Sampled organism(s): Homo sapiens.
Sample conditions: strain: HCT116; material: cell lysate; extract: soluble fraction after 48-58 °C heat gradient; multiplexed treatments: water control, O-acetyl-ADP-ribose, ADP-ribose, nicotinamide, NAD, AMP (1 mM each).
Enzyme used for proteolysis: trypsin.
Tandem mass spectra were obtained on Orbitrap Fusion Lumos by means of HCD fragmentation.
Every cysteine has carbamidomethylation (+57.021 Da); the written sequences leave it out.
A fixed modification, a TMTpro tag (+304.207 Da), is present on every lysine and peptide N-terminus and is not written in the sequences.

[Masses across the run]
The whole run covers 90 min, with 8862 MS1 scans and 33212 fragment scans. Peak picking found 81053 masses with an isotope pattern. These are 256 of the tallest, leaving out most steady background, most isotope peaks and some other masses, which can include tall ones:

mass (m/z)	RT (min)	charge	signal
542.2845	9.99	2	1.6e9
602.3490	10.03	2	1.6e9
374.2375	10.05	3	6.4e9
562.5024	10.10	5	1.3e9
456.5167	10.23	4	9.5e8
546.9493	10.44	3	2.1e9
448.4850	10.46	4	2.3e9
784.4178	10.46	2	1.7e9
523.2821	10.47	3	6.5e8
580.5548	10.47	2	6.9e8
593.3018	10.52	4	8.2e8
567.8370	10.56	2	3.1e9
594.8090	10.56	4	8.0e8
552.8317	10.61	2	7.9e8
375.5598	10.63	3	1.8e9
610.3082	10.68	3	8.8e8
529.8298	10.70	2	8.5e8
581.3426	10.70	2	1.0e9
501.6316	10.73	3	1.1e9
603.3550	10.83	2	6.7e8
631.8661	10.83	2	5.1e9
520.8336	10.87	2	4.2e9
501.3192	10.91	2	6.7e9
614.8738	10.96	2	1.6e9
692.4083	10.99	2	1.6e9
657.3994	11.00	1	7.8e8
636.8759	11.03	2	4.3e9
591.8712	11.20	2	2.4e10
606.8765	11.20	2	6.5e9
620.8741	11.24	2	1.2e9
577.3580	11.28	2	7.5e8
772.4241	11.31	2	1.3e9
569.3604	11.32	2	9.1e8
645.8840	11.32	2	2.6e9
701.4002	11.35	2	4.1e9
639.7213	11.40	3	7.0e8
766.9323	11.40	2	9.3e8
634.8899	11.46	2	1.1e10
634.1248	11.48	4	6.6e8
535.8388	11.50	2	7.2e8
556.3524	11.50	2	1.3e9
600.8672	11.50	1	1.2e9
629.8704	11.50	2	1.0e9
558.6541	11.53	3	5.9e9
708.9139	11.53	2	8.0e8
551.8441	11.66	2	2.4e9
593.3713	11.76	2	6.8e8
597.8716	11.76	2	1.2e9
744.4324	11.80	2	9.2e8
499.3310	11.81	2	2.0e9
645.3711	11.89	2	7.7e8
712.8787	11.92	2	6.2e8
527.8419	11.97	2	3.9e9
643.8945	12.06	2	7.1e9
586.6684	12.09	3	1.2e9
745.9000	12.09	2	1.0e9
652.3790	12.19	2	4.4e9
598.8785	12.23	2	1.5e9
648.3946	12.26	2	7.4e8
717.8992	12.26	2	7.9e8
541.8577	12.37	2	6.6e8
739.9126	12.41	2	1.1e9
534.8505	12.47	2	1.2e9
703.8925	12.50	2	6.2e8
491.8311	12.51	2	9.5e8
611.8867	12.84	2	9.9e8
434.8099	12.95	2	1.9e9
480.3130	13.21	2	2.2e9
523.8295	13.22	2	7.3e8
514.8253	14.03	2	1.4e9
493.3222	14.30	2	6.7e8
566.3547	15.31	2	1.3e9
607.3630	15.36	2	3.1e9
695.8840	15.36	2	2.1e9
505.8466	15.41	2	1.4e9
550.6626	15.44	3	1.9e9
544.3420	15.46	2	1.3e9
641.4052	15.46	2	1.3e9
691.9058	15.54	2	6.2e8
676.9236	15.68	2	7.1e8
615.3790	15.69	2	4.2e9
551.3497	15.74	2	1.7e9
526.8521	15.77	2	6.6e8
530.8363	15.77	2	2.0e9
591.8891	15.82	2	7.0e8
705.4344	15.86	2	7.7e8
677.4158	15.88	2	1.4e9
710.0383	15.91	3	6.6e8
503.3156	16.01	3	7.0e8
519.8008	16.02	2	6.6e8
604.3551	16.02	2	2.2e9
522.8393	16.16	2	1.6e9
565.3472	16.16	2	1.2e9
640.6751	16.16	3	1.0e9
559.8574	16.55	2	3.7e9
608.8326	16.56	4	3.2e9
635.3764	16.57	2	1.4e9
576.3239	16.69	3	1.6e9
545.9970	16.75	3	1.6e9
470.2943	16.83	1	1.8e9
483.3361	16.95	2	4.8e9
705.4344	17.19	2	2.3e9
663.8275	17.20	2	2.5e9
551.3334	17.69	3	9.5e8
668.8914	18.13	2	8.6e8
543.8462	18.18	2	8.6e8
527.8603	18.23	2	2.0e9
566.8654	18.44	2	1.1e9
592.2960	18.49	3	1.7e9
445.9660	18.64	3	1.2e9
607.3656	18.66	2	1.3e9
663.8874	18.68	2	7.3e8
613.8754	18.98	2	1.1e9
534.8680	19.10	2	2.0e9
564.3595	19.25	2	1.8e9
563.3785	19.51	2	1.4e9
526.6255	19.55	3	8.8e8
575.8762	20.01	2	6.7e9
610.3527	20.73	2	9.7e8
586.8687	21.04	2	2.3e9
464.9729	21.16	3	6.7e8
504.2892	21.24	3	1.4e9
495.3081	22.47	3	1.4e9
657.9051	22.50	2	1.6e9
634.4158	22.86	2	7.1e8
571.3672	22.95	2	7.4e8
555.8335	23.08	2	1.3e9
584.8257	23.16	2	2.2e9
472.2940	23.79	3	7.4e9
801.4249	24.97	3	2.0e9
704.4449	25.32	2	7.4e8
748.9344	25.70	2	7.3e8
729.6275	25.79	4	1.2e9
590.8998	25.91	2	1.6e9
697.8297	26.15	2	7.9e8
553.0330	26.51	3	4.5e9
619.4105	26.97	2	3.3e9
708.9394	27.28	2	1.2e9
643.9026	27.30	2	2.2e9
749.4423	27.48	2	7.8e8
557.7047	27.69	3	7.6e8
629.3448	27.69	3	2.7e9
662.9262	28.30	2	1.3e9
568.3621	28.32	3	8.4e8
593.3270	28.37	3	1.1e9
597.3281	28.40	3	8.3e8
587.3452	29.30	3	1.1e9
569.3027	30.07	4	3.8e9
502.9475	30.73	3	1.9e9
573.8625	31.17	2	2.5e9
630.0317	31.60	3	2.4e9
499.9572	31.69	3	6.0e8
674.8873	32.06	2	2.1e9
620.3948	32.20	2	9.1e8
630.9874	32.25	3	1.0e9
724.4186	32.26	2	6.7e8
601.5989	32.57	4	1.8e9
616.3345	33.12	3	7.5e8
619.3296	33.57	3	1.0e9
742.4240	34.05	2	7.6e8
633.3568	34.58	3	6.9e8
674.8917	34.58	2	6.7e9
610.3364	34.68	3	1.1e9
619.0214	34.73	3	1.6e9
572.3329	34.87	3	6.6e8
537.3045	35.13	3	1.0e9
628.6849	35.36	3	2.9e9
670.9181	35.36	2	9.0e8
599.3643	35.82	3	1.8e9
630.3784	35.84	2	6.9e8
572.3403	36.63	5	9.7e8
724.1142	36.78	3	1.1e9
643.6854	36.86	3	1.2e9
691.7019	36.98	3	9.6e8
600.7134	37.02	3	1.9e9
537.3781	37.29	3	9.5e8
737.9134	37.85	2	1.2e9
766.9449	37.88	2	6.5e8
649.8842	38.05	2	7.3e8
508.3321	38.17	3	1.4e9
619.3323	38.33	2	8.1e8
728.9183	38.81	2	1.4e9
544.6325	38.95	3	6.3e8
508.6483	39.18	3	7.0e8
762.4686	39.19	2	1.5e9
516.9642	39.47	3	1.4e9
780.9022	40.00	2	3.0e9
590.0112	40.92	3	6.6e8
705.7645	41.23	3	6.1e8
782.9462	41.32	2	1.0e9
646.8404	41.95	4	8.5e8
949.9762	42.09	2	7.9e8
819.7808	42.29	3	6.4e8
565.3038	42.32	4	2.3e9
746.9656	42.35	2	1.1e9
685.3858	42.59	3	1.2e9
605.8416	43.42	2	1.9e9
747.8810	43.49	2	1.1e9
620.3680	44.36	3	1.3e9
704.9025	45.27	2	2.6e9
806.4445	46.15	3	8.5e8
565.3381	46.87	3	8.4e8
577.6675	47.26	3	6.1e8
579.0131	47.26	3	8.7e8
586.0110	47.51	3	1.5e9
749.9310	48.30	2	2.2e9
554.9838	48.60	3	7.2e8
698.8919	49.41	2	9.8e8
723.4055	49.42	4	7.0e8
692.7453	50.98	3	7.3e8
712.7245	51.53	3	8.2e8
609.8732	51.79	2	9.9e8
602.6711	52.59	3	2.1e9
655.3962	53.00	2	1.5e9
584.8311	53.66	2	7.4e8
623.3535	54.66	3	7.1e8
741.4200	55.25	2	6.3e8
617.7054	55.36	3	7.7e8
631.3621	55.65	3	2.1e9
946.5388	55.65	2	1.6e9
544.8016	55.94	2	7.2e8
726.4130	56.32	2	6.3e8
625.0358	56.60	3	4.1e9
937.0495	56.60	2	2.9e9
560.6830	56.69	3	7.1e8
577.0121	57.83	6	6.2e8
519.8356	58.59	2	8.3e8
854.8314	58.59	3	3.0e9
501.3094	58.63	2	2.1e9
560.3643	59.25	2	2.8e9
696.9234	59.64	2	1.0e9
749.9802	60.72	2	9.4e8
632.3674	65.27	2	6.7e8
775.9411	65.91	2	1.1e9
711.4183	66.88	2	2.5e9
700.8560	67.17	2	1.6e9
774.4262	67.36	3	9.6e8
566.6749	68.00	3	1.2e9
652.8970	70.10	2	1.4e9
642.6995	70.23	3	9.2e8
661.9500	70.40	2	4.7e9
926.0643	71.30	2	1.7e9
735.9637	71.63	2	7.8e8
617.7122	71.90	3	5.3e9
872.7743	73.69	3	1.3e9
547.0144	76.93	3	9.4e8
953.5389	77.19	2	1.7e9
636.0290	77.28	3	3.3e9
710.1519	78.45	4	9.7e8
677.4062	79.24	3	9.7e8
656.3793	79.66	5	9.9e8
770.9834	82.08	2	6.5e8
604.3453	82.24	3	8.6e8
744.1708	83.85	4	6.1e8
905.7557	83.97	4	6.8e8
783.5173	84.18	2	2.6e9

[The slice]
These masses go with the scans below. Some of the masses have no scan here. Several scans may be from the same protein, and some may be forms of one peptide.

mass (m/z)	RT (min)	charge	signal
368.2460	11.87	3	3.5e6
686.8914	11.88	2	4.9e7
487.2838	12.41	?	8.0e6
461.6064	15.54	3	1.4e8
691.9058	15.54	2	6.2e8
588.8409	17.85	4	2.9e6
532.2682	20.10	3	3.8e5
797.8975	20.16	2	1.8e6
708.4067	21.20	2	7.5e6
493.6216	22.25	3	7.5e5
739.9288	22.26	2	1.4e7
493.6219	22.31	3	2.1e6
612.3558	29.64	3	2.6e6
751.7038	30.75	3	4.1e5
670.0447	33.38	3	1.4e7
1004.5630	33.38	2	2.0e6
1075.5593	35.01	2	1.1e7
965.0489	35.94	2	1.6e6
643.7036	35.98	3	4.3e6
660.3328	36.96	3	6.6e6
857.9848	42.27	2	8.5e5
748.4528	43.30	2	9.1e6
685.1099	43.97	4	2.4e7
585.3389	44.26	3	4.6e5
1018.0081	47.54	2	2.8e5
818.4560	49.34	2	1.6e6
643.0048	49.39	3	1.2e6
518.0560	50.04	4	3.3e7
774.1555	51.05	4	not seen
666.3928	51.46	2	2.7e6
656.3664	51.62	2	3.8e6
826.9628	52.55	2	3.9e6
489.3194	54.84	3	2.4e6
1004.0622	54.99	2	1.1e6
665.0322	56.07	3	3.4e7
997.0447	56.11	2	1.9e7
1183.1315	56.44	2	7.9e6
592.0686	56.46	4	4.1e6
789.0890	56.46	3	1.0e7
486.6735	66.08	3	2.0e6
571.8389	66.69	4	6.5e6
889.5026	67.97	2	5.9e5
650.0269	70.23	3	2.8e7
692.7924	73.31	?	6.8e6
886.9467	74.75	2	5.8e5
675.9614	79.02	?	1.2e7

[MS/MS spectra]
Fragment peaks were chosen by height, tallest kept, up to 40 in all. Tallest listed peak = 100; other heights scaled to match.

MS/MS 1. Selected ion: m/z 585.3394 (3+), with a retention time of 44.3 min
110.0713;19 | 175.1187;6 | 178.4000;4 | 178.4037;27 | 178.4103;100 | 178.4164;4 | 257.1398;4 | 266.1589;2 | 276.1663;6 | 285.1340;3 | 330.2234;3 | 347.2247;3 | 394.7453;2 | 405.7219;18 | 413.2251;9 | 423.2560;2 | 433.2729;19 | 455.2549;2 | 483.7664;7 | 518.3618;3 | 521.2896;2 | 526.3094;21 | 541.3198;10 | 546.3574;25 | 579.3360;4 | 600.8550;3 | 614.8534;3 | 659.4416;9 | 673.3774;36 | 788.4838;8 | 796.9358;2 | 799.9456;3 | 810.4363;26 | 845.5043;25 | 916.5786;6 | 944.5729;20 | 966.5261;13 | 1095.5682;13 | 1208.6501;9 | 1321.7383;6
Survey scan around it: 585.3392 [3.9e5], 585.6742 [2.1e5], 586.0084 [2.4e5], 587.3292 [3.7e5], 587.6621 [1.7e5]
Peak annotations: 175.1187 is y1, 276.1663 is y2, 413.2251 is y3, 526.3094 is y4, 673.3774 is y5, 810.4363 is y6, 405.7219 is y6^2, 455.2549 is y7^2, 966.5261 is y8, 483.7664 is y8^2, 1095.5682 is y9, 1208.6501 is y10, 1321.7383 is y11, 433.2729 is b1, 546.3574 is b2, 659.4416 is b3, 788.4838 is b4, 845.5043 is b5, 944.5729 is b6, 541.3198 is b7^2, 614.8534 is b8^2, 518.3618 is a2, 916.5786 is a6, 579.3360 is precursor-18^3, 257.1398 is int. HF-28, 285.1340 is int. HF, 110.0713 is Imm-H
Peptide matches:
* QILEGVHFLHTR	99%

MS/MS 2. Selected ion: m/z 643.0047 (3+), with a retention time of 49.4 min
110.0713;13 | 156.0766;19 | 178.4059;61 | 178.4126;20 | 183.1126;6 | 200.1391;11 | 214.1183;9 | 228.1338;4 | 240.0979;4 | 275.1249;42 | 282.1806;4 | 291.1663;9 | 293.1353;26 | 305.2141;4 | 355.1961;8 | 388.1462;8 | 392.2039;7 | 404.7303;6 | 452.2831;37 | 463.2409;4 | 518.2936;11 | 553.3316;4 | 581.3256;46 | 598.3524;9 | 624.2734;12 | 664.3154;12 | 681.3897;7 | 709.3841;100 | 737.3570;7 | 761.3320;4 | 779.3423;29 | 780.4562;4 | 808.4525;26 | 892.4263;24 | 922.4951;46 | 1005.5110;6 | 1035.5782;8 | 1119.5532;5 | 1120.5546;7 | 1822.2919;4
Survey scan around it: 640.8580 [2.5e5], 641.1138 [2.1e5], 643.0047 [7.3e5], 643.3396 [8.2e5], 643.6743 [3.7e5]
Peak annotations: 156.0766 is y1, 293.1353 is y2, 392.2039 is y3, 463.2409 is y4, 664.3154 is y6, 779.3423 is y7, 892.4263 is y8, 1005.5110 is y9, 1119.5532 is y10, 452.2831 is b1, 581.3256 is b2, 709.3841 is b3, 808.4525 is b4, 922.4951 is b5, 1035.5782 is b6, 275.1249 is y2-18, 761.3320 is y7-18, 553.3316 is a2, 681.3897 is a3, 780.4562 is a4, 200.1391 is int. QV-28, 214.1183 is int. VN, 228.1338 is int. QV, 388.1462 is int. DSNA, 110.0713 is Imm-H, 305.2141 is tag ion, 1120.5546 is y10 isotope
Peptide matches:
* FEQVNLLDSNAVHH	99%

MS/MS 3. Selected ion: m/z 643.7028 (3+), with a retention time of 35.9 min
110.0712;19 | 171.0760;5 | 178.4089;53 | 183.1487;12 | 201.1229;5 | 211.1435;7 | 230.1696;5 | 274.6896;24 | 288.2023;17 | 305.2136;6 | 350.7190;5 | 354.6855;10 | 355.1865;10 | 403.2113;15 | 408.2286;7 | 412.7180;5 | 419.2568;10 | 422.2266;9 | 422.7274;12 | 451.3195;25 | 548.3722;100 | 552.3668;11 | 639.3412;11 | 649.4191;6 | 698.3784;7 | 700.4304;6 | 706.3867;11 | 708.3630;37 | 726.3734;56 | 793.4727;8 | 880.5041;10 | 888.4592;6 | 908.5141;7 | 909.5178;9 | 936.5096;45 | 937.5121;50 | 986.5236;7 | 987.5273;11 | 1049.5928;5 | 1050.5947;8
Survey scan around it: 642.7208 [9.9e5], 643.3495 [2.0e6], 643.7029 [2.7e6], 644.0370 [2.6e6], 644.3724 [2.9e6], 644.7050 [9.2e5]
Peak annotations: 451.3195 is y1, 548.3722 is y2, 274.6896 is y2^2, 649.4191 is y3, 793.4727 is y5, 880.5041 is y6, 419.2568 is b1, 639.3412 is b3, 726.3734 is b4, 936.5096 is b6, 1049.5928 is b7, 708.3630 is b4-18, 698.3784 is a4, 908.5141 is a6, 183.1487 is int. PL-28, 201.1229 is int. IS, 211.1435 is int. PL, 305.2136 is tag ion, 937.5121 is b6 isotope
Peptide matches:
* NYGSPLISGSTPK	99%

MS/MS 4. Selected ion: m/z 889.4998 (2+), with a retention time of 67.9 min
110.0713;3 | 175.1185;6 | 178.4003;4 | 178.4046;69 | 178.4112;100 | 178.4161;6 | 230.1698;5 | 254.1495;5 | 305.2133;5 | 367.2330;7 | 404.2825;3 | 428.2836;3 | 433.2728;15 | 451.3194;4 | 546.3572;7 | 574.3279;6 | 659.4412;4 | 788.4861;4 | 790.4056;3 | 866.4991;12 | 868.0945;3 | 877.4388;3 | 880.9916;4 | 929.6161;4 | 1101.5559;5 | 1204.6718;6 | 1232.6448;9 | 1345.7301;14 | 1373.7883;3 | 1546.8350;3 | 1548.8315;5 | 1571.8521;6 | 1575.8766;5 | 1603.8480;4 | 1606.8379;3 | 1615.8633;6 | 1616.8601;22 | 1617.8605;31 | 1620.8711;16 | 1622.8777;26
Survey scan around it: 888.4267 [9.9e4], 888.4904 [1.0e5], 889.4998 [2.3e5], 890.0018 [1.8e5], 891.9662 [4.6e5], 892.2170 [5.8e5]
Peak annotations: no assignments
Peptide matches: none found

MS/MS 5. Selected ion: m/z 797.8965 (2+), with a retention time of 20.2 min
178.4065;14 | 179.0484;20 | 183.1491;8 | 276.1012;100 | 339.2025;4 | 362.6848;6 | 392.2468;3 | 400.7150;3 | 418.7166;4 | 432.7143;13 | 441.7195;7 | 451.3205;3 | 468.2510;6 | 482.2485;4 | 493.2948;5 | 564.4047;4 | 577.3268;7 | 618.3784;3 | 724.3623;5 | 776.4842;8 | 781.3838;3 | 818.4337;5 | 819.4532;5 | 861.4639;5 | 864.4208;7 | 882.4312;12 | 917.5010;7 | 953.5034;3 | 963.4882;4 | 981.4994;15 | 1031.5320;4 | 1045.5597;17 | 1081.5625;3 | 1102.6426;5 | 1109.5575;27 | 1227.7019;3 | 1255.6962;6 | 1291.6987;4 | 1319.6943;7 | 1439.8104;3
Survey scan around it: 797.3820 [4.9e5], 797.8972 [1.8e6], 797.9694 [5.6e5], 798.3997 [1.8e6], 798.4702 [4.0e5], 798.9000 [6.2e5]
Peak annotations: 179.0484 is y1, 276.1012 is y2, 577.3268 is b3, 724.3623 is b4, 781.3838 is b5, 882.4312 is b6, 981.4994 is b7, 1109.5575 is b8, 1319.6943 is b10, 818.4337 is b6-64, 864.4208 is b6-18, 917.5010 is b7-64, 963.4882 is b7-18, 1045.5597 is b8-64, 1255.6962 is b10-64, 953.5034 is a7, 1081.5625 is a8, 1291.6987 is a10, 339.2025 is int. QPI
Peptide matches:
* GSQM[+15.9949]GTVQPIPC	98%

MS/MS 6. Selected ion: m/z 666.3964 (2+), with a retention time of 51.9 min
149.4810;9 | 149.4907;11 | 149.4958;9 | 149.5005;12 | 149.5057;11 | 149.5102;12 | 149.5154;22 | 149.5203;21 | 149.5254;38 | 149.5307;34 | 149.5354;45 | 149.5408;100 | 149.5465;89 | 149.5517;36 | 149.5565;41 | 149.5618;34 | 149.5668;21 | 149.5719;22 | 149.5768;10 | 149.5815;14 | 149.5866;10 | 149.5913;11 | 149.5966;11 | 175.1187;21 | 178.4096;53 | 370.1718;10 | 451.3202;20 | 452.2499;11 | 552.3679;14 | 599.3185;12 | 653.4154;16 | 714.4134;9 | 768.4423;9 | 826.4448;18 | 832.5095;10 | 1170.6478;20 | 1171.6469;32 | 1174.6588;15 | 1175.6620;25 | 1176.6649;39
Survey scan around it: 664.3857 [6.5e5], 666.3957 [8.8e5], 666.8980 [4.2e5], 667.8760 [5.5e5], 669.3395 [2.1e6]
Peak annotations: 175.1187 is y1, 714.4134 is y6, 832.5095 is b5, 370.1718 is y3-17, 826.4448 is y7-17
Peptide matches:
* ALETILPDR	60%

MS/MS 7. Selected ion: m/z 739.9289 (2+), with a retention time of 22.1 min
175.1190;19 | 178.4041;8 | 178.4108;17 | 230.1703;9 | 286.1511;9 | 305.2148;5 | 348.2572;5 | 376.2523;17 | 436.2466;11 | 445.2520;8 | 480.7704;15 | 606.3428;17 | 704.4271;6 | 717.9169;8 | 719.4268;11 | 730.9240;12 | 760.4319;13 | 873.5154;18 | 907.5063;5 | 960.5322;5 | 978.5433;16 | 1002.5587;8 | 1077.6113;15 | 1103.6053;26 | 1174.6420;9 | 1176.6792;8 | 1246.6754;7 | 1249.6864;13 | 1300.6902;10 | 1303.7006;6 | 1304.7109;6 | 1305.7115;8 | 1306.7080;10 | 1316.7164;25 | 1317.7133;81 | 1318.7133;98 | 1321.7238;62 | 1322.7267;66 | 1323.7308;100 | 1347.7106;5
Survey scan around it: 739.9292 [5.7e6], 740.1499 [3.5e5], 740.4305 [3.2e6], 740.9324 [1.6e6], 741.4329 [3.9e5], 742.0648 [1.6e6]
Peak annotations: 175.1190 is y1, 760.4319 is y7, 873.5154 is y8, 1002.5587 is y9, 1103.6053 is y10, 376.2523 is b1, 606.3428 is b3, 719.4268 is b4, 907.5063 is b6, 978.5433 is b7, 1077.6113 is b8, 1176.6792 is b9, 286.1511 is y2-17, 960.5322 is b7-18, 348.2572 is a1, 730.9240 is precursor-18^2, 305.2148 is tag ion
Peptide matches:
* ATEISTAVVQR	99%

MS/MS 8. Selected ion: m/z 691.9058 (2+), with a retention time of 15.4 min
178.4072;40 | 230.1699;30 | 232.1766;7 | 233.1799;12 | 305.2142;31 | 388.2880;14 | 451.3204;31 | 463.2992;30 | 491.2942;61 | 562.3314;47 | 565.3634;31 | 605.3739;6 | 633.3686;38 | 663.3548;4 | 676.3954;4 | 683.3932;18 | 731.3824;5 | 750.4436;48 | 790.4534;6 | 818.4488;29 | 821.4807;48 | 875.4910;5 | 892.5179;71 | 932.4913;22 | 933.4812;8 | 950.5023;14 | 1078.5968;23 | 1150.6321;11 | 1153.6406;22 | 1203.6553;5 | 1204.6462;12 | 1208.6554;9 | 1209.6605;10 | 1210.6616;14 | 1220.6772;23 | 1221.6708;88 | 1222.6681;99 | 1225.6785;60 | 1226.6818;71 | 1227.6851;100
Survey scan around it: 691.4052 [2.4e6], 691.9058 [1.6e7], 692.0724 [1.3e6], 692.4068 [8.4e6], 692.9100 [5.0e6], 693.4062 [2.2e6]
Peak annotations: 451.3204 is y1, 565.3634 is y2, 750.4436 is y4, 821.4807 is y5, 892.5179 is y6, 491.2942 is b1, 562.3314 is b2, 633.3686 is b3, 818.4488 is b5, 932.4913 is b6, 676.3954 is y3-17, 875.4910 is y6-17, 463.2992 is a1, 605.3739 is a3, 790.4534 is a5, 683.3932 is precursor-17^2, 305.2142 is tag ion
Peptide matches:
* WAAGQNK	98%

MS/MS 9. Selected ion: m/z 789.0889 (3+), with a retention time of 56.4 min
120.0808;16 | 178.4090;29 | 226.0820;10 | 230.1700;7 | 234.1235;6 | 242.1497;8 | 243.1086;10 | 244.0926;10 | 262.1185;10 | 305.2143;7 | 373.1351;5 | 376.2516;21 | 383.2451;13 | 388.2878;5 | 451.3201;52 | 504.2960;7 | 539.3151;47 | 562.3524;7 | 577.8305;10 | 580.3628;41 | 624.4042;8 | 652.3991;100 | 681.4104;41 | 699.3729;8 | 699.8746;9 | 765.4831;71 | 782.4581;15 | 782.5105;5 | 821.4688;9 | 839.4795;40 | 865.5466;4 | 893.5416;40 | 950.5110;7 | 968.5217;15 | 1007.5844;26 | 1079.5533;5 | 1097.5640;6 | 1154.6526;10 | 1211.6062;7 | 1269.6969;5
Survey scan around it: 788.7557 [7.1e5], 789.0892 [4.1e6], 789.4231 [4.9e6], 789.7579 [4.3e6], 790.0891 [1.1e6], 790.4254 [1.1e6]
Peak annotations: 451.3201 is y1, 580.3628 is y2, 681.4104 is y3, 782.4581 is y4, 839.4795 is y5, 968.5217 is y6, 1097.5640 is y7, 1211.6062 is y8, 376.2516 is b1, 539.3151 is b2, 652.3991 is b3, 765.4831 is b4, 893.5416 is b5, 1007.5844 is b6, 1154.6526 is b7, 562.3524 is y2-18, 821.4688 is y5-18, 950.5110 is y6-18, 1079.5533 is y7-18, 624.4042 is a3, 865.5466 is a5, 226.0820 is int. NE-18, 234.1235 is int. NF-28, 242.1497 is int. LQ, 243.1086 is int. QN, 244.0926 is int. NE, 262.1185 is int. NF, 373.1351 is int. NEE, 120.0808 is Imm-F, 305.2143 is tag ion
Peptide matches:
* AYLLQNFNEEGTTEK	99%

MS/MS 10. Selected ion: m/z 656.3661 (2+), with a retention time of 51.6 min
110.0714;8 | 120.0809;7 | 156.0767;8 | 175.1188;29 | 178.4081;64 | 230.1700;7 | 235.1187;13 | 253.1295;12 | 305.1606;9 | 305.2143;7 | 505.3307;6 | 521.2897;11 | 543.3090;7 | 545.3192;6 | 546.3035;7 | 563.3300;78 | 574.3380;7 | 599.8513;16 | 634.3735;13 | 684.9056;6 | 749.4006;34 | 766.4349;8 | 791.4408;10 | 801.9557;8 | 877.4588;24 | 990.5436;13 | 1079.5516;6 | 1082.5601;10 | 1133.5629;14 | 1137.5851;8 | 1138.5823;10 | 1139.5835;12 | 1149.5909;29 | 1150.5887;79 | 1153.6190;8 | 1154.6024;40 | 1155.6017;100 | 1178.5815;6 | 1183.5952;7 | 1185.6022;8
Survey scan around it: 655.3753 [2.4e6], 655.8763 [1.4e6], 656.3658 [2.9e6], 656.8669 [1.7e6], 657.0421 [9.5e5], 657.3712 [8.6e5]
Peak annotations: 175.1188 is y1, 563.3300 is y4, 791.4408 is y6, 521.2897 is b2, 634.3735 is b3, 749.4006 is b4, 877.4588 is b5, 990.5436 is b6, 305.1606 is y2-17, 545.3192 is y4-18, 546.3035 is y4-17, 120.0809 is Imm-F, 305.2143 is tag ion
Peptide matches:
* SEIDQLFR	99%

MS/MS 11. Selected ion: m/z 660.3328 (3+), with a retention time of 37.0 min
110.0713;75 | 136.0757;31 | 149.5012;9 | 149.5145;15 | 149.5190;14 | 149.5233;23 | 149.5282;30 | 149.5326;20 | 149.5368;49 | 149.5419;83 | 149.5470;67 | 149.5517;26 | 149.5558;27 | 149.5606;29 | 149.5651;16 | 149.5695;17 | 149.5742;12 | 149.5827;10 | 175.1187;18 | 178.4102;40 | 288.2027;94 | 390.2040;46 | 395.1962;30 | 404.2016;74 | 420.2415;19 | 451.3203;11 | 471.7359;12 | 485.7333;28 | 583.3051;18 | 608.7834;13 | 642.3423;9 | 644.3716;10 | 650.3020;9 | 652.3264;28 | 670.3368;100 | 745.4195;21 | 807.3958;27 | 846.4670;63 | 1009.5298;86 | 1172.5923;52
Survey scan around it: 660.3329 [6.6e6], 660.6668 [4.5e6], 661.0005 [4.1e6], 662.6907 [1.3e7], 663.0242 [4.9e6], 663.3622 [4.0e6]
Peak annotations: 175.1187 is y1, 288.2027 is y2, 644.3716 is y5, 745.4195 is y6, 846.4670 is y7, 1009.5298 is y8, 1172.5923 is y9, 420.2415 is b1, 583.3051 is b2, 670.3368 is b3, 807.3958 is b4, 404.2016 is b4^2, 485.7333 is b5^2, 652.3264 is b3-18, 395.1962 is b4-18^2, 608.7834 is b7-18^2, 642.3423 is a3, 110.0713 is Imm-H, 136.0757 is Imm-Y
Peptide matches:
* DYSHYYTTIQDLR	99%

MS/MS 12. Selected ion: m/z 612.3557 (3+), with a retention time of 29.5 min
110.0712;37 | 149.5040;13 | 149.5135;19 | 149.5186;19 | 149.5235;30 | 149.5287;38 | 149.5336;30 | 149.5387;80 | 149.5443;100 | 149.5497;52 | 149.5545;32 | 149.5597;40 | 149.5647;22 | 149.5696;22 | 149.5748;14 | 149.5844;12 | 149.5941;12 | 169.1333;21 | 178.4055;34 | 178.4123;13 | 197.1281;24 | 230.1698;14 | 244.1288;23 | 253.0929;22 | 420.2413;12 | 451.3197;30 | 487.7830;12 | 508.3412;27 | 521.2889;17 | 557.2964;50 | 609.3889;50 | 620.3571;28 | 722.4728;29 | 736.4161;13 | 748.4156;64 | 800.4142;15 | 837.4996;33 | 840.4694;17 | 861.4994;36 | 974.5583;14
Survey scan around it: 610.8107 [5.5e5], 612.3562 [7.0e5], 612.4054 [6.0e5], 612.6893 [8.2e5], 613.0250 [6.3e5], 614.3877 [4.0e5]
Peak annotations: 451.3197 is y1, 508.3412 is y2, 609.3889 is y3, 722.4728 is y4, 837.4996 is y5, 974.5583 is y6, 487.7830 is y6^2, 420.2413 is b1, 521.2889 is b2, 620.3571 is b3, 748.4156 is b4, 861.4994 is b5, 557.2964 is b7^2, 110.0712 is Imm-H
Peptide matches:
* DTVQIHDITGK	99%

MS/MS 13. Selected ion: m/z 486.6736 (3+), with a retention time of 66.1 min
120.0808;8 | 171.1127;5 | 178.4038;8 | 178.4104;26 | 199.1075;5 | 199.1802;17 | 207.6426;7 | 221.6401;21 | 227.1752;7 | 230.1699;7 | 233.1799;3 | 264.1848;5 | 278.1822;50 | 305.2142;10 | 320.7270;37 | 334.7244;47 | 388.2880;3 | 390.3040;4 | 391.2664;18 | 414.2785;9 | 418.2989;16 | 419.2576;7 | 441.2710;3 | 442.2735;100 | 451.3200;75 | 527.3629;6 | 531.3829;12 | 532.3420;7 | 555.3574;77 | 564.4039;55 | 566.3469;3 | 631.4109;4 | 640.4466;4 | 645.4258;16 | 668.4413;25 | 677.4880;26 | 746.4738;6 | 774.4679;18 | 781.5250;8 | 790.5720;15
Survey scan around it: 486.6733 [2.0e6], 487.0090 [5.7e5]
Peak annotations: 451.3200 is y1, 564.4039 is y2, 677.4880 is y3, 790.5720 is y4, 442.2735 is b1, 221.6401 is b1^2, 555.3574 is b2, 278.1822 is b2^2, 668.4413 is b3, 334.7244 is b3^2, 781.5250 is b4, 391.2664 is b4^2, 414.2785 is a1, 527.3629 is a2, 640.4466 is a3, 199.1802 is int. LI-28, 227.1752 is int. LI, 305.2142 is tag ion
Peptide matches:
* HLILLIK	99%

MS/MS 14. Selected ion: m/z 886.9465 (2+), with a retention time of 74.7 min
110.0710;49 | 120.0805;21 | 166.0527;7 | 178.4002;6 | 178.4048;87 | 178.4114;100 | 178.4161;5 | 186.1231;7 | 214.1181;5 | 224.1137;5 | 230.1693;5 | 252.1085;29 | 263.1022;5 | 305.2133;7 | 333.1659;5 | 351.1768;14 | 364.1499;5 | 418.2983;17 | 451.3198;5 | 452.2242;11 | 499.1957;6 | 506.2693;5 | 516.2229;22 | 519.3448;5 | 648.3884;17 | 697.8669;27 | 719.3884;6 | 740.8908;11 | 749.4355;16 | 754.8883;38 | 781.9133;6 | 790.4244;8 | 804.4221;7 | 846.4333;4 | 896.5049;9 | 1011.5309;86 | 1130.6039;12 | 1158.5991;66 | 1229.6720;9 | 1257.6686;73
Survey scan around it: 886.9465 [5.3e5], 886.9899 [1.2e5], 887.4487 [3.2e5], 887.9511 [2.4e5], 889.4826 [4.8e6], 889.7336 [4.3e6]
Peak annotations: 166.0527 is y1, 516.2229 is y4, 418.2983 is b1, 519.3448 is b2, 648.3884 is b3, 749.4355 is b4, 896.5049 is b5, 1011.5309 is b6, 1158.5991 is b7, 1257.6686 is b8, 697.8669 is b9^2, 754.8883 is b10^2, 804.4221 is b11^2, 452.2242 is y4-64, 499.1957 is y4-17, 1130.6039 is a7, 1229.6720 is a8, 186.1231 is int. NV-28, 214.1181 is int. NV, 224.1137 is int. HN-28, 252.1085 is int. HN, 263.1022 is int. FD, 351.1768 is int. VHN, 364.1499 is int. TFD, 110.0710 is Imm-H, 120.0805 is Imm-F, 305.2133 is tag ion
Peptide matches:
* LTETFDFVHNVM[+15.9949]	99%

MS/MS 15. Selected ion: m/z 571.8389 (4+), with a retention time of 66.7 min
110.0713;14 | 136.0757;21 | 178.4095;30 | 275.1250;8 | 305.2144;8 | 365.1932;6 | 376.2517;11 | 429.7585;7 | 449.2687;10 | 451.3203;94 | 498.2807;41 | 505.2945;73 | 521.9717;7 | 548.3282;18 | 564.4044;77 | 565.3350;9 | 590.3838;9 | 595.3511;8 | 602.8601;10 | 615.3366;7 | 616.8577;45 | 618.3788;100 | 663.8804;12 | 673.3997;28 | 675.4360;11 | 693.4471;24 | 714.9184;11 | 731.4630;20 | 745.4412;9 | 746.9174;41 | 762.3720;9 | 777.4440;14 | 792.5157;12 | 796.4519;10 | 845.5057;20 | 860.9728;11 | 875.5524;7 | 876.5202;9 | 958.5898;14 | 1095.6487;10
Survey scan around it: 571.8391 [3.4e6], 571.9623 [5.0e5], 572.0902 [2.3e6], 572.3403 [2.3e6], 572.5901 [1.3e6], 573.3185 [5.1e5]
Peak annotations: 451.3203 is y1, 564.4044 is y2, 693.4471 is y3, 792.5157 is y4, 595.3511 is y7^2, 663.8804 is y8^2, 777.4440 is y10^2, 376.2517 is b1, 505.2945 is b2, 618.3788 is b3, 731.4630 is b4, 845.5057 is b5, 958.5898 is b6, 1095.6487 is b7, 548.3282 is b7^2, 616.8577 is b8^2, 673.3997 is b9^2, 449.2687 is b9^3, 746.9174 is b10^2, 498.2807 is b10^3, 796.4519 is b11^2, 860.9728 is b12^2, 675.4360 is y3-18, 875.5524 is y5-64, 745.4412 is y10-64^2, 590.3838 is a3, 275.1250 is int. HH, 365.1932 is int. NIH, 110.0713 is Imm-H, 305.2144 is tag ion
Peptide matches:
* AELINIHHLM[+15.9949]VELK	99%

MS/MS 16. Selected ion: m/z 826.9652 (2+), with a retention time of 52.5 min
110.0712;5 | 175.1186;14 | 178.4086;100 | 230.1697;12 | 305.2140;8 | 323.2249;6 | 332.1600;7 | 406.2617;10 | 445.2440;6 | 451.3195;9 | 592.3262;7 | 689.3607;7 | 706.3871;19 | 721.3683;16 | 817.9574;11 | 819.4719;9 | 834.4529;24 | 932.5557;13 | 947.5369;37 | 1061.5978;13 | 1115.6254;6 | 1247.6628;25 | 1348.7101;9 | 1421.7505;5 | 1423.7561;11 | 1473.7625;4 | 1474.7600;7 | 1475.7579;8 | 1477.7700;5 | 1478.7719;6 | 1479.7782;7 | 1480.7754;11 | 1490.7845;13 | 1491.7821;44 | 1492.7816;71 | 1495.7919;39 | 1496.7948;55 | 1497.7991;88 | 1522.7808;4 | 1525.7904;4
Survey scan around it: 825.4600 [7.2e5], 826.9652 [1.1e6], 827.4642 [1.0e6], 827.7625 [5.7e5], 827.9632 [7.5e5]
Peak annotations: 175.1186 is y1, 706.3871 is y6, 819.4719 is y7, 932.5557 is y8, 1061.5978 is y9, 1247.6628 is y11, 406.2617 is b1, 592.3262 is b3, 721.3683 is b4, 834.4529 is b5, 947.5369 is b6, 1115.6254 is b8, 689.3607 is y6-17, 817.9574 is precursor-18^2, 332.1600 is int. PAY, 445.2440 is int. LPAY, 305.2140 is tag ion
Peptide matches:
* TGEEILPAYLSR	99%

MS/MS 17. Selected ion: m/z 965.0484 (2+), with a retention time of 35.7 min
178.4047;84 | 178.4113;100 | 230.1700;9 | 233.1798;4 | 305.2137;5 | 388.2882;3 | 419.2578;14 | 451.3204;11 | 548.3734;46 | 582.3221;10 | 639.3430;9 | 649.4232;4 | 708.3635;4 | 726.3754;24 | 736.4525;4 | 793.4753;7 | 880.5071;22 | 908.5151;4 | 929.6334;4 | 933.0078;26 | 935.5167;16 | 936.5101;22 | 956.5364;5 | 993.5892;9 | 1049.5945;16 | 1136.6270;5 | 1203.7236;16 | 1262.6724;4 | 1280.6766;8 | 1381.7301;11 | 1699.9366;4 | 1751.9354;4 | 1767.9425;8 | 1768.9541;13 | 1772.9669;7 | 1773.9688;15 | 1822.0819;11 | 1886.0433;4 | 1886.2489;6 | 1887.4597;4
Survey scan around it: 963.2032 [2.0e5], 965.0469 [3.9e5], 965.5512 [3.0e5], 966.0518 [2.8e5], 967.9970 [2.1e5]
Same neutral mass as scan 3, at another charge and at about the same time. The peaks in common include scan 3's b4, b6, b7, y1, y2, y3, y5 and y6.
Peak annotations: 451.3204 is y1, 548.3734 is y2, 649.4232 is y3, 736.4525 is y4, 793.4753 is y5, 880.5071 is y6, 993.5892 is y7, 1203.7236 is y9, 419.2578 is b1, 582.3221 is b2, 639.3430 is b3, 726.3754 is b4, 936.5101 is b6, 1049.5945 is b7, 1136.6270 is b8, 1280.6766 is b10, 1381.7301 is b11, 708.3635 is b4-18, 1262.6724 is b10-18, 908.5151 is a6, 956.5364 is precursor-17^2, 305.2137 is tag ion
Peptide matches:
* NYGSPLISGSTPK	99%

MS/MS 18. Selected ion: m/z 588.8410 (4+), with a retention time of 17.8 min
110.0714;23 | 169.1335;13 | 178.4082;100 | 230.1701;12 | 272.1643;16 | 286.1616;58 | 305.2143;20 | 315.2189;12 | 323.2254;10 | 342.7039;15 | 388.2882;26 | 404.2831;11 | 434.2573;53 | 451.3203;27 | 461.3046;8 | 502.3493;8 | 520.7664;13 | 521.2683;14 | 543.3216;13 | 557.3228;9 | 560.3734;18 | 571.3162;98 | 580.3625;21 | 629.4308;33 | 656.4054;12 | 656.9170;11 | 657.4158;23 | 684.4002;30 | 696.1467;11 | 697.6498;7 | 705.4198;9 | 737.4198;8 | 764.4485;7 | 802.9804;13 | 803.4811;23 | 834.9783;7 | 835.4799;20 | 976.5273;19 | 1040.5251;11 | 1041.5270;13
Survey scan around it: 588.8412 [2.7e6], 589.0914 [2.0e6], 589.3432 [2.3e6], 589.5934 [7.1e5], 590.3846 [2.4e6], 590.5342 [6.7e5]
Peak annotations: 451.3203 is y1, 580.3625 is y2, 1040.5251 is y6, 520.7664 is y6^2, 834.9783 is y9^2, 434.2573 is b1, 571.3162 is b2, 286.1616 is b2^2, 684.4002 is b3, 342.7039 is b3^2, 656.9170 is b6^2, 764.4485 is y4-64, 976.5273 is y6-64, 802.9804 is y9-64^2, 543.3216 is a2, 656.4054 is a3, 629.4308 is int. PVK, 110.0714 is Imm-H, 305.2143 is tag ion, 521.2683 is y6^2 isotope, 803.4811 is y9-64^2 isotope, 1041.5270 is y6 isotope
Peptide matches:
* EHLPVKPDTM[+15.9949]EK	99%

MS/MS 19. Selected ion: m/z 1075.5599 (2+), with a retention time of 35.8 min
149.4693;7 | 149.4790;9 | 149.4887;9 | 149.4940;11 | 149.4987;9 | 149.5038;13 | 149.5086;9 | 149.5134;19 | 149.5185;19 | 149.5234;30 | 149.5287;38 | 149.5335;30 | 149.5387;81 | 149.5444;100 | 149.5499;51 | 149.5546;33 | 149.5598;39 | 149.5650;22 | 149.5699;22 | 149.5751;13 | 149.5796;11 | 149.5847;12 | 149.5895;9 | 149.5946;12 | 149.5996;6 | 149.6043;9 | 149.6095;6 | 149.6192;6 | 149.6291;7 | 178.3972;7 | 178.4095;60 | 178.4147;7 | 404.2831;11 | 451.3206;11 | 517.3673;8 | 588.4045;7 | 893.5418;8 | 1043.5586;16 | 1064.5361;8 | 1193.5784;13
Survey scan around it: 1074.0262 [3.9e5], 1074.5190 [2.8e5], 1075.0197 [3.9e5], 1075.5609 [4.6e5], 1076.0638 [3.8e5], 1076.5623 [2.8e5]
Peak annotations: 451.3206 is y1, 404.2831 is b1, 517.3673 is b2, 588.4045 is b3, 1064.5361 is b7, 1193.5784 is b8, 893.5418 is y5-64, 1043.5586 is precursor-64^2
Peptide matches:
* VLASNCDEPM[+15.9949]YVK	75%

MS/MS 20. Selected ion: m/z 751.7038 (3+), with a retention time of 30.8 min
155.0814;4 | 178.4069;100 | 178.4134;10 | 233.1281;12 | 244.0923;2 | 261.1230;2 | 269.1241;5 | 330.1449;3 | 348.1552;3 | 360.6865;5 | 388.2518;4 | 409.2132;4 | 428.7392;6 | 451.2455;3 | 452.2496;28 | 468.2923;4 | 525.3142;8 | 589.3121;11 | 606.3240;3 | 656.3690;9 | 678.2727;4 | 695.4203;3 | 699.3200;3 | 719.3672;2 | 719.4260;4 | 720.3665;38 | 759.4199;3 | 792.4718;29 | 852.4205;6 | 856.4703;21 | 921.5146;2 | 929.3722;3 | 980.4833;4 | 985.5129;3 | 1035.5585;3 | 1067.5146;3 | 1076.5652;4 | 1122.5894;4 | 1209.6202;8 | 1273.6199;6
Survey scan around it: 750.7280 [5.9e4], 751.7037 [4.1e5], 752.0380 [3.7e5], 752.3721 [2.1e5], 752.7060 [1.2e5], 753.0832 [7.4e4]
Peak annotations: 589.3121 is y5, 759.4199 is y7, 856.4703 is y8, 428.7392 is y8^2, 985.5129 is y9, 1273.6199 is y12, 452.2496 is b1, 606.3240 is b3, 720.3665 is b4, 980.4833 is b6, 1067.5146 is b7, 468.2923 is y4-64, 525.3142 is y5-64, 695.4203 is y7-64, 792.4718 is y8-64, 921.5146 is y9-64, 1035.5585 is y10-64, 1122.5894 is y11-64, 1209.6202 is y12-64, 656.3690 is b4-64, 269.1241 is int. PGN, 330.1449 is int. PYS-18, 348.1552 is int. PYS, 678.2727 is int. PYSSNE
Peptide matches:
* M[+15.9949]PGNPYSSNEPGIGPLM[+15.9949]R	99%

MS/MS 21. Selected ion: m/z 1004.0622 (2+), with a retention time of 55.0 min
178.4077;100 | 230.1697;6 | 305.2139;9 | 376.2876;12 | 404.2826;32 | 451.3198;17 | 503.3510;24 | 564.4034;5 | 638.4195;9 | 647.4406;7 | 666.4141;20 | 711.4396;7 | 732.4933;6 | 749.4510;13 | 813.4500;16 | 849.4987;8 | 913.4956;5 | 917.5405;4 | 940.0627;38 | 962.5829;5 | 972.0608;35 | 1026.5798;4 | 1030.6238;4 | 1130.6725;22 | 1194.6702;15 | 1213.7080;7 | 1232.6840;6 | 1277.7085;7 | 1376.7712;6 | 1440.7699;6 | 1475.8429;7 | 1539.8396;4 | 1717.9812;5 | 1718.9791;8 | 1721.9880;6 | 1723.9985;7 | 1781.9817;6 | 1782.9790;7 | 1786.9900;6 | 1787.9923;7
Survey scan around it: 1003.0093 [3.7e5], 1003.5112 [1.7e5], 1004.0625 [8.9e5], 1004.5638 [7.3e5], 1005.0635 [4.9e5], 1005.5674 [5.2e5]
Peak annotations: 451.3198 is y1, 564.4034 is y2, 711.4396 is y3, 913.4956 is y5, 1026.5798 is y6, 1194.6702 is y8, 404.2826 is b1, 503.3510 is b2, 666.4141 is b3, 813.4500 is b4, 647.4406 is y3-64, 849.4987 is y5-64, 962.5829 is y6-64, 1130.6725 is y8-64, 1277.7085 is y9-64, 1440.7699 is y10-64, 1539.8396 is y11-64, 749.4510 is b4-64, 917.5405 is b6-64, 1030.6238 is b7-64, 1232.6840 is b9-64, 376.2876 is a1, 638.4195 is a3, 972.0608 is precursor-64^2, 305.2139 is tag ion
Peptide matches:
* VVYM[+15.9949]PALSDM[+15.9949]LK	99%

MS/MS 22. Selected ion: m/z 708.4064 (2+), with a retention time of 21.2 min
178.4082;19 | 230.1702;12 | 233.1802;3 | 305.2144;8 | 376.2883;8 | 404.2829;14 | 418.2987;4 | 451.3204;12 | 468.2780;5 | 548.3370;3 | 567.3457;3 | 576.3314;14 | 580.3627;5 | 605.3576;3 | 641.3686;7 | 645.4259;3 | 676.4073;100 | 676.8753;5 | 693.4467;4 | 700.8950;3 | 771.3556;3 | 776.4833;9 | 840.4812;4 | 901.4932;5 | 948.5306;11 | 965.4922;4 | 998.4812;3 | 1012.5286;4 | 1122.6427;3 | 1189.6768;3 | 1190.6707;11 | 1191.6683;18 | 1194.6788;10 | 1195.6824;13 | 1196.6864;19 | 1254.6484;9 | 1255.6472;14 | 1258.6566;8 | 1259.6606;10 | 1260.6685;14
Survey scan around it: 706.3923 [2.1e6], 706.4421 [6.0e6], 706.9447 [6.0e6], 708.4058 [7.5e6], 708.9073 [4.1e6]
Peak annotations: 451.3204 is y1, 580.3627 is y2, 693.4467 is y3, 840.4812 is y4, 1012.5286 is y6, 404.2829 is b1, 576.3314 is b3, 965.4922 is b6, 776.4833 is y4-64, 948.5306 is y6-64, 901.4932 is b6-64, 376.2883 is a1, 548.3370 is a3, 676.4073 is precursor-64^2, 305.2144 is tag ion
Peptide matches:
* VGDM[+15.9949]LEK	99%

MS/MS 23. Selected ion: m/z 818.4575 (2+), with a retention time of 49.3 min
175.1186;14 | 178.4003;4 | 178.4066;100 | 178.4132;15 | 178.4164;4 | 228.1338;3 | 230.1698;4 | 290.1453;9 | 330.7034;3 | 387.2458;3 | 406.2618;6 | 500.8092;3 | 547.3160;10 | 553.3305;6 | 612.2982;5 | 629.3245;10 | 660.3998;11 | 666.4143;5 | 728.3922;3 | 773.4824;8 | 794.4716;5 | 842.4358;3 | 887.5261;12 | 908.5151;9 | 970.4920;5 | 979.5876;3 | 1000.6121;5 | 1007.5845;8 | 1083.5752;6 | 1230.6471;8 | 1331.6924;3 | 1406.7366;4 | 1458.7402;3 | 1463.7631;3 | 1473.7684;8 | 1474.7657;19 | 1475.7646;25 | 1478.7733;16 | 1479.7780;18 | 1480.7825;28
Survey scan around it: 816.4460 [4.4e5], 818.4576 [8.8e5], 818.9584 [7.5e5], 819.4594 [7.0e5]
Peak annotations: 175.1186 is y1, 290.1453 is y2, 629.3245 is y5, 728.3922 is y6, 842.4358 is y7, 970.4920 is y8, 1083.5752 is y9, 1230.6471 is y10, 406.2618 is b1, 553.3305 is b2, 666.4143 is b3, 794.4716 is b4, 908.5151 is b5, 1007.5845 is b6, 612.2982 is y5-17, 979.5876 is a6
Peptide matches:
* TFIQNVPLEDR	99%

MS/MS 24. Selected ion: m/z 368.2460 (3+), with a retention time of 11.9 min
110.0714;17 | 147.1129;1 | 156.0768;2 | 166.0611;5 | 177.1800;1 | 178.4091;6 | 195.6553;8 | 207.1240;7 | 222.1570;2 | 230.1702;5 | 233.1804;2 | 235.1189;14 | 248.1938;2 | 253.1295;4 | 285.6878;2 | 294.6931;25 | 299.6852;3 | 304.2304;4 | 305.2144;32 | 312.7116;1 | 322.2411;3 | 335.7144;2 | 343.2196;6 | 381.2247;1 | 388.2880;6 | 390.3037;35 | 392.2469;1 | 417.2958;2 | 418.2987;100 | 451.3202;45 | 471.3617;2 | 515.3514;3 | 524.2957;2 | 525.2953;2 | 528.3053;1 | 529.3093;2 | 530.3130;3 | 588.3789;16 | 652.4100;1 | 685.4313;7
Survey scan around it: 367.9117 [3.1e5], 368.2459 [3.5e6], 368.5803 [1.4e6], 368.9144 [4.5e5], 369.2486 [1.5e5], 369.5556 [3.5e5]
Peak annotations: no assignments
Peptide matches: no confident match

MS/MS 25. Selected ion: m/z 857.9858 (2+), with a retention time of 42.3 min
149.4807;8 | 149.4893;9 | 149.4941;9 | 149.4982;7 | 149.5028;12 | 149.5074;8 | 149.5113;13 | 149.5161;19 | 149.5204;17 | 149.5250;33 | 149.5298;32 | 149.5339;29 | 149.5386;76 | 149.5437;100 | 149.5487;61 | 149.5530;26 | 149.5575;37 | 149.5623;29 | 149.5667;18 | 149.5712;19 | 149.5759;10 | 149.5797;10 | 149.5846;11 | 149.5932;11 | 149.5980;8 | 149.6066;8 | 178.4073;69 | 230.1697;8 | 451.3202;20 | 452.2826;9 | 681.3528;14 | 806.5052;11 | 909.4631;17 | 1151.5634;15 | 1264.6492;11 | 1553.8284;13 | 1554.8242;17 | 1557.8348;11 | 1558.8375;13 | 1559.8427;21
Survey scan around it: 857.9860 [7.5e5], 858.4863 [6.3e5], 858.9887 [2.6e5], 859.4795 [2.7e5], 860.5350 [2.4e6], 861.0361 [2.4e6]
Peak annotations: 451.3202 is y1, 806.5052 is y4, 452.2826 is b1, 681.3528 is b3, 909.4631 is b5, 1151.5634 is b7, 1264.6492 is b8
Peptide matches:
* FNDLDNQIK	75%

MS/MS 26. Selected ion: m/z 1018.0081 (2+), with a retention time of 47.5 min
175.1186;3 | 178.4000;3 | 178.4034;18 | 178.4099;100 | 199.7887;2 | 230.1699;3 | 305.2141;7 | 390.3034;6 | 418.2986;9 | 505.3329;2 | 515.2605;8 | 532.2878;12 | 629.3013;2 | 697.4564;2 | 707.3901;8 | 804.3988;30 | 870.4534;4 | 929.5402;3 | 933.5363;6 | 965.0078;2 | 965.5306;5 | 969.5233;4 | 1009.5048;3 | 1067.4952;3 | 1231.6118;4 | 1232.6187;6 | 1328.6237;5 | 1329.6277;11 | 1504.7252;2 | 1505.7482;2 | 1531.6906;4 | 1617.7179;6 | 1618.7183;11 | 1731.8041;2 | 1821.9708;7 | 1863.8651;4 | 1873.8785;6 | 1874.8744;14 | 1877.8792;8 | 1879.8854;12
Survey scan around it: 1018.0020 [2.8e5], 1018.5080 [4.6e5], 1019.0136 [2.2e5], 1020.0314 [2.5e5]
Peak annotations: 175.1186 is y1, 532.2878 is y4, 804.3988 is y7, 1328.6237 is y11, 1617.7179 is y14, 418.2986 is b1, 505.3329 is b2, 707.3901 is b4, 870.4534 is b5, 969.5233 is b6, 1231.6118 is b8, 515.2605 is y4-17, 629.3013 is y5-17, 390.3034 is a1, 1009.5048 is precursor-17^2, 305.2141 is tag ion, 1232.6187 is b8 isotope
Peptide matches:
* ISSDYVFDGTNPPYR	99%

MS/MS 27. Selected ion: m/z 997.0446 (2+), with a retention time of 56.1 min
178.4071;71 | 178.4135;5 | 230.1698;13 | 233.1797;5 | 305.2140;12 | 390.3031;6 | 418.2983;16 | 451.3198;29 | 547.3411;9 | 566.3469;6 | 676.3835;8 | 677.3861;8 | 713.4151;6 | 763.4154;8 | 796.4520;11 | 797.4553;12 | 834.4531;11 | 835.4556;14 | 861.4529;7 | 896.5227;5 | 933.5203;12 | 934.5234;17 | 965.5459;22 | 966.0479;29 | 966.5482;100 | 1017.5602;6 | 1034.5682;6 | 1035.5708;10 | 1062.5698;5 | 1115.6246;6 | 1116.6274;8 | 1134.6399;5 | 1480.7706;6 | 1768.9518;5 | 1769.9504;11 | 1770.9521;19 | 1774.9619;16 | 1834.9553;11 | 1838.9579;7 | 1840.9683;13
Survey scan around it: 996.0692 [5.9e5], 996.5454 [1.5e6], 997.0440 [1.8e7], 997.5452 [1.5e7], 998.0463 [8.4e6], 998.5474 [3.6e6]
Peak annotations: 451.3198 is y1, 566.3469 is y2, 713.4151 is y3, 418.2983 is b1, 547.3411 is b2, 676.3835 is b3, 763.4154 is b4, 834.4531 is b5, 933.5203 is b6, 1034.5682 is b7, 796.4520 is y4-64, 1115.6246 is b8-18, 390.3031 is a1, 305.2140 is tag ion
Peptide matches:
* LEESAVTVM[+15.9949]FDK	99%

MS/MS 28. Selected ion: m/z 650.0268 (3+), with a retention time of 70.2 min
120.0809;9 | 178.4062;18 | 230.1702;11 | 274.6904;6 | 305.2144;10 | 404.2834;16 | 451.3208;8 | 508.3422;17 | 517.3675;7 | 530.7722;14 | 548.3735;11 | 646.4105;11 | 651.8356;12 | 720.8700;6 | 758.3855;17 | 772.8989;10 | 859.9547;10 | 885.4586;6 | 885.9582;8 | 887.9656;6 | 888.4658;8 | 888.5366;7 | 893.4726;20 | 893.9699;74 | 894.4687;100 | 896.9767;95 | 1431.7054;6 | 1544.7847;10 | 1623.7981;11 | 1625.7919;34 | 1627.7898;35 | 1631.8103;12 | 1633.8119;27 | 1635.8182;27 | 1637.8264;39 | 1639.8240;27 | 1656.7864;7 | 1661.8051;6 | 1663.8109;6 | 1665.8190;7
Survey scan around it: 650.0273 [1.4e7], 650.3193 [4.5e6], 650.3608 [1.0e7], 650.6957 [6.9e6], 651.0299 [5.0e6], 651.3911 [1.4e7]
Peak annotations: no assignments
Peptide matches: none found

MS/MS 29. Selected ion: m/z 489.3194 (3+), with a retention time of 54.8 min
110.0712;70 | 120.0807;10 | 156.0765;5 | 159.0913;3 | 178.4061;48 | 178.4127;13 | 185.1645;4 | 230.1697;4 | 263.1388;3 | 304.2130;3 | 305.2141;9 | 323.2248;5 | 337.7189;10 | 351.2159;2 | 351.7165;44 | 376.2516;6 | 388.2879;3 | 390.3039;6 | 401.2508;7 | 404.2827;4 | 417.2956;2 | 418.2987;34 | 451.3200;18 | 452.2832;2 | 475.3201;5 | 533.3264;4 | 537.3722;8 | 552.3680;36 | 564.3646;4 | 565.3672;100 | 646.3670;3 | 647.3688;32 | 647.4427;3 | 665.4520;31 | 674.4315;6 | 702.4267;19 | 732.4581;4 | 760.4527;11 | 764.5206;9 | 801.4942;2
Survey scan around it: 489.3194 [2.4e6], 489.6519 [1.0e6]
Peak annotations: 451.3200 is y1, 552.3680 is y2, 665.4520 is y3, 764.5206 is y4, 418.2987 is b1, 565.3672 is b2, 702.4267 is b3, 351.7165 is b3^2, 801.4942 is b4, 401.2508 is b4^2, 647.4427 is y3-18, 390.3039 is a1, 537.3722 is a2, 674.4315 is a3, 110.0712 is Imm-H, 120.0807 is Imm-F, 305.2141 is tag ion
Peptide matches:
* IFHVLTK	99%

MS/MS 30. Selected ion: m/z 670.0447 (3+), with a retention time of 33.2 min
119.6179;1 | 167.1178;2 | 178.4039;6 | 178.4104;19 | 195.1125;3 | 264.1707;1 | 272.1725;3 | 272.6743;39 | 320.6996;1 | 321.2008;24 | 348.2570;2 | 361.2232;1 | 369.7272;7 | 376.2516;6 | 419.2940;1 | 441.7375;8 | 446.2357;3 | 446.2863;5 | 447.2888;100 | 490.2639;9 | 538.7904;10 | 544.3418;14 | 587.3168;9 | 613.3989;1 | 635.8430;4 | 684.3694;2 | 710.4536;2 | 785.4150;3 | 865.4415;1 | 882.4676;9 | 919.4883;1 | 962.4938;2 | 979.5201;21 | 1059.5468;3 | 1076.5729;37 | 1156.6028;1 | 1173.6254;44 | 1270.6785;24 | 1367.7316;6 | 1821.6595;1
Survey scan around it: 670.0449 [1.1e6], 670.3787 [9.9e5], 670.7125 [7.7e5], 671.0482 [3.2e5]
Peak annotations: 272.1725 is y2, 446.2357 is y4, 785.4150 is y7, 882.4676 is y8, 441.7375 is y8^2, 979.5201 is y9, 490.2639 is y9^2, 1076.5729 is y10, 538.7904 is y10^2, 1173.6254 is y11, 587.3168 is y11^2, 1270.6785 is y12, 635.8430 is y12^2, 1367.7316 is y13, 684.3694 is y13^2, 376.2516 is b1, 447.2888 is b2, 544.3418 is b3, 865.4415 is y8-17, 962.4938 is y9-17, 1059.5468 is y10-17, 1156.6028 is y11-17, 348.2570 is a1, 419.2940 is a2, 167.1178 is int. PP-28, 195.1125 is int. PP
Peptide matches:
* AAPPPPPPPPPLESSPR	99%

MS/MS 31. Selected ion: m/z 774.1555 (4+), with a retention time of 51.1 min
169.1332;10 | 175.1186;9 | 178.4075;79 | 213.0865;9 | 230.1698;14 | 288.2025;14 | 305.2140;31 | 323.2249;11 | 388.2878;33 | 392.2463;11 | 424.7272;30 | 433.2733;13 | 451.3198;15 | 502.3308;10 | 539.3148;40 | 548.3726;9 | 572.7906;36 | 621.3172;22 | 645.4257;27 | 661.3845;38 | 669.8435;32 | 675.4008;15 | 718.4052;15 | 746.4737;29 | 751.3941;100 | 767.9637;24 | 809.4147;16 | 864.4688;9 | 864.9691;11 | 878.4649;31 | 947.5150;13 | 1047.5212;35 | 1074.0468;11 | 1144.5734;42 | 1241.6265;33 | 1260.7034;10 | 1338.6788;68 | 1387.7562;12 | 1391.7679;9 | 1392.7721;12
Peak annotations: 175.1186 is y1, 1047.5212 is y9, 1144.5734 is y10, 572.7906 is y10^2, 1241.6265 is y11, 621.3172 is y11^2, 1338.6788 is y12, 669.8435 is y12^2, 1074.0468 is y16^2, 392.2463 is b1, 539.3148 is b2, 751.3941 is b4, 947.5150 is b6, 878.4649 is b10^2, 213.0865 is int. PD, 809.4147 is int. TDCK, 305.2140 is tag ion
Peptide matches:
* SFPDPVTDCKPPPPAQEFQTAR	90%

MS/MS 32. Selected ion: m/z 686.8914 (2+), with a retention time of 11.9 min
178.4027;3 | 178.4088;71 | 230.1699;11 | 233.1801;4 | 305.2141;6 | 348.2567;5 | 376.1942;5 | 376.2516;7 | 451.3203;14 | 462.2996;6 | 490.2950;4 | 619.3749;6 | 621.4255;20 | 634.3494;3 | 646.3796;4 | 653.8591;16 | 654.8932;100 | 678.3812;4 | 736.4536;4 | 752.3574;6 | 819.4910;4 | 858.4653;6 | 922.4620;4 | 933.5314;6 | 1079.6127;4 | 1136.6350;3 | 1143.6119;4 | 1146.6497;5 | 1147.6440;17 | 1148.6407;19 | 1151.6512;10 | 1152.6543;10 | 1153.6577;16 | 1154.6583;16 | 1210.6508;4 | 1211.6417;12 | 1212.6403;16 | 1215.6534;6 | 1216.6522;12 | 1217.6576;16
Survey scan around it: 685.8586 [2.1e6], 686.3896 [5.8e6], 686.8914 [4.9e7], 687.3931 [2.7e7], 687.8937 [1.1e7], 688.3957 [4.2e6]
Peak annotations: 451.3203 is y1, 621.4255 is y3, 736.4536 is y4, 376.2516 is b1, 490.2950 is b2, 752.3574 is b4, 922.4620 is b6, 819.4910 is y5-64, 933.5314 is y6-64, 858.4653 is b6-64, 348.2567 is a1, 462.2996 is a2, 654.8932 is precursor-64^2, 678.3812 is precursor-17^2, 305.2141 is tag ion
Peptide matches:
* ANM[+15.9949]DGLK	99%

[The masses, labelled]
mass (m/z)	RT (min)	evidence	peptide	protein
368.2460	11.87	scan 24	no label	-
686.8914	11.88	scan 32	ANM[+15.9949]DGLK	SRP14
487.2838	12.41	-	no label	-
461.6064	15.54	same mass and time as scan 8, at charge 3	WAAGQNK	EDF1
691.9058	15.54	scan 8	WAAGQNK	EDF1
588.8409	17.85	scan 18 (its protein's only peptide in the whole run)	EHLPVKPDTM[+15.9949]EK	DENND6A (rests on one peptide)
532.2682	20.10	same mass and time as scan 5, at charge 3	GSQM[+15.9949]GTVQPIPC	FAM120A
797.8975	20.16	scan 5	GSQM[+15.9949]GTVQPIPC	FAM120A
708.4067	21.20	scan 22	VGDM[+15.9949]LEK	PCID2
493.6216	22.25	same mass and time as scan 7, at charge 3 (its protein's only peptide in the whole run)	ATEISTAVVQR	FNBP4 (rests on one peptide)
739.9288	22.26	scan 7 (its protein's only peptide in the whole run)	ATEISTAVVQR	FNBP4 (rests on one peptide)
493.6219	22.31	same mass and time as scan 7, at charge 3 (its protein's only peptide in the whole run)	ATEISTAVVQR	FNBP4 (rests on one peptide)
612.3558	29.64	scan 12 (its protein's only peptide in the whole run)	DTVQIHDITGK	FGG (rests on one peptide)
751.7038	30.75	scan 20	M[+15.9949]PGNPYSSNEPGIGPLM[+15.9949]R	UBR4
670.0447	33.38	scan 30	AAPPPPPPPPPLESSPR	UBR4
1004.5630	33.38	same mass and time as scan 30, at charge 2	AAPPPPPPPPPLESSPR	UBR4
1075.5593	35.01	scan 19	VLASNCDEPM[+15.9949]YVK (uncertain)	RPS12, if the peptide is right
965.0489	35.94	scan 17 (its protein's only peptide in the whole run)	NYGSPLISGSTPK	MED1 (rests on one peptide)
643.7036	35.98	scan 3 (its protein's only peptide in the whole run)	NYGSPLISGSTPK	MED1 (rests on one peptide)
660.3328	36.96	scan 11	DYSHYYTTIQDLR	KRT19 (or a close relative)
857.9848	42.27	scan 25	FNDLDNQIK (uncertain)	CDK1, if the peptide is right
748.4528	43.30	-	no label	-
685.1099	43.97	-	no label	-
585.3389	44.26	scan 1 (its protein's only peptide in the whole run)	QILEGVHFLHTR	STK17A (rests on one peptide)
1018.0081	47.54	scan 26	ISSDYVFDGTNPPYR	MAT2B
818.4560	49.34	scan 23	TFIQNVPLEDR	HNRNPU
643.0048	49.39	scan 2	FEQVNLLDSNAVHH	MAT2B
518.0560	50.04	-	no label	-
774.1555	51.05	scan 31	SFPDPVTDCKPPPPAQEFQTAR	RALGAPB
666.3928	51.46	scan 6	ALETILPDR (uncertain)	RALGAPB, if the peptide is right
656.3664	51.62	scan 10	SEIDQLFR	CDK1 (or a close relative)
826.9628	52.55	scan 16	TGEEILPAYLSR	RALGAPB
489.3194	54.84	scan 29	IFHVLTK	FAM120A
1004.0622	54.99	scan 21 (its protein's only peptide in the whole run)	VVYM[+15.9949]PALSDM[+15.9949]LK	FBXL18 (rests on one peptide)
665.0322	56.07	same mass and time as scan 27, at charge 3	LEESAVTVM[+15.9949]FDK	MAT2B
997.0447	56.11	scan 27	LEESAVTVM[+15.9949]FDK	MAT2B
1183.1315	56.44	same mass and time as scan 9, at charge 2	AYLLQNFNEEGTTEK	UBR4
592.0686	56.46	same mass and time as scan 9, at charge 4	AYLLQNFNEEGTTEK	UBR4
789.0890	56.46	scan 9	AYLLQNFNEEGTTEK	UBR4
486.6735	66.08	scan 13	HLILLIK	UBR4
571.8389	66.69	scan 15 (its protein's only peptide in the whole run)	AELINIHHLM[+15.9949]VELK	VPS52 (rests on one peptide)
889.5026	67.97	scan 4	no label	-
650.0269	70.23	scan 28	no label	-
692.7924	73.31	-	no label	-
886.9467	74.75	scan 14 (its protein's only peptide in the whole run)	LTETFDFVHNVM[+15.9949]	MTERF3 (rests on one peptide)
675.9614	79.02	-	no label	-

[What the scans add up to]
- Scans 2, 26 and 27: 3 peptides of Methionine adenosyltransferase 2 subunit beta (MAT2B, Q9NZL9). These scans cover residues 67-80, 134-148 and 192-203 of its 334 residues.
- Scans 5 and 29: 2 peptides of Constitutive coactivator of PPAR-gamma-like protein 1 (FAM120A, Q9NZB2). These scans cover residues 520-531 and 572-578 of its 1118 residues.
- Scans 9, 13, 20 and 30: 4 peptides of E3 ubiquitin-protein ligase UBR4 (UBR4, Q5T4S7). These scans cover residues 128-134, 606-622, 1175-1189 and 4367-4384 of its 5183 residues.
- Scans 16 and 31: 2 peptides of Ral GTPase-activating protein subunit beta (RALGAPB, Q86X10). These scans cover residues 529-540 and 1088-1109 of its 1494 residues. Scan 6 may belong here too.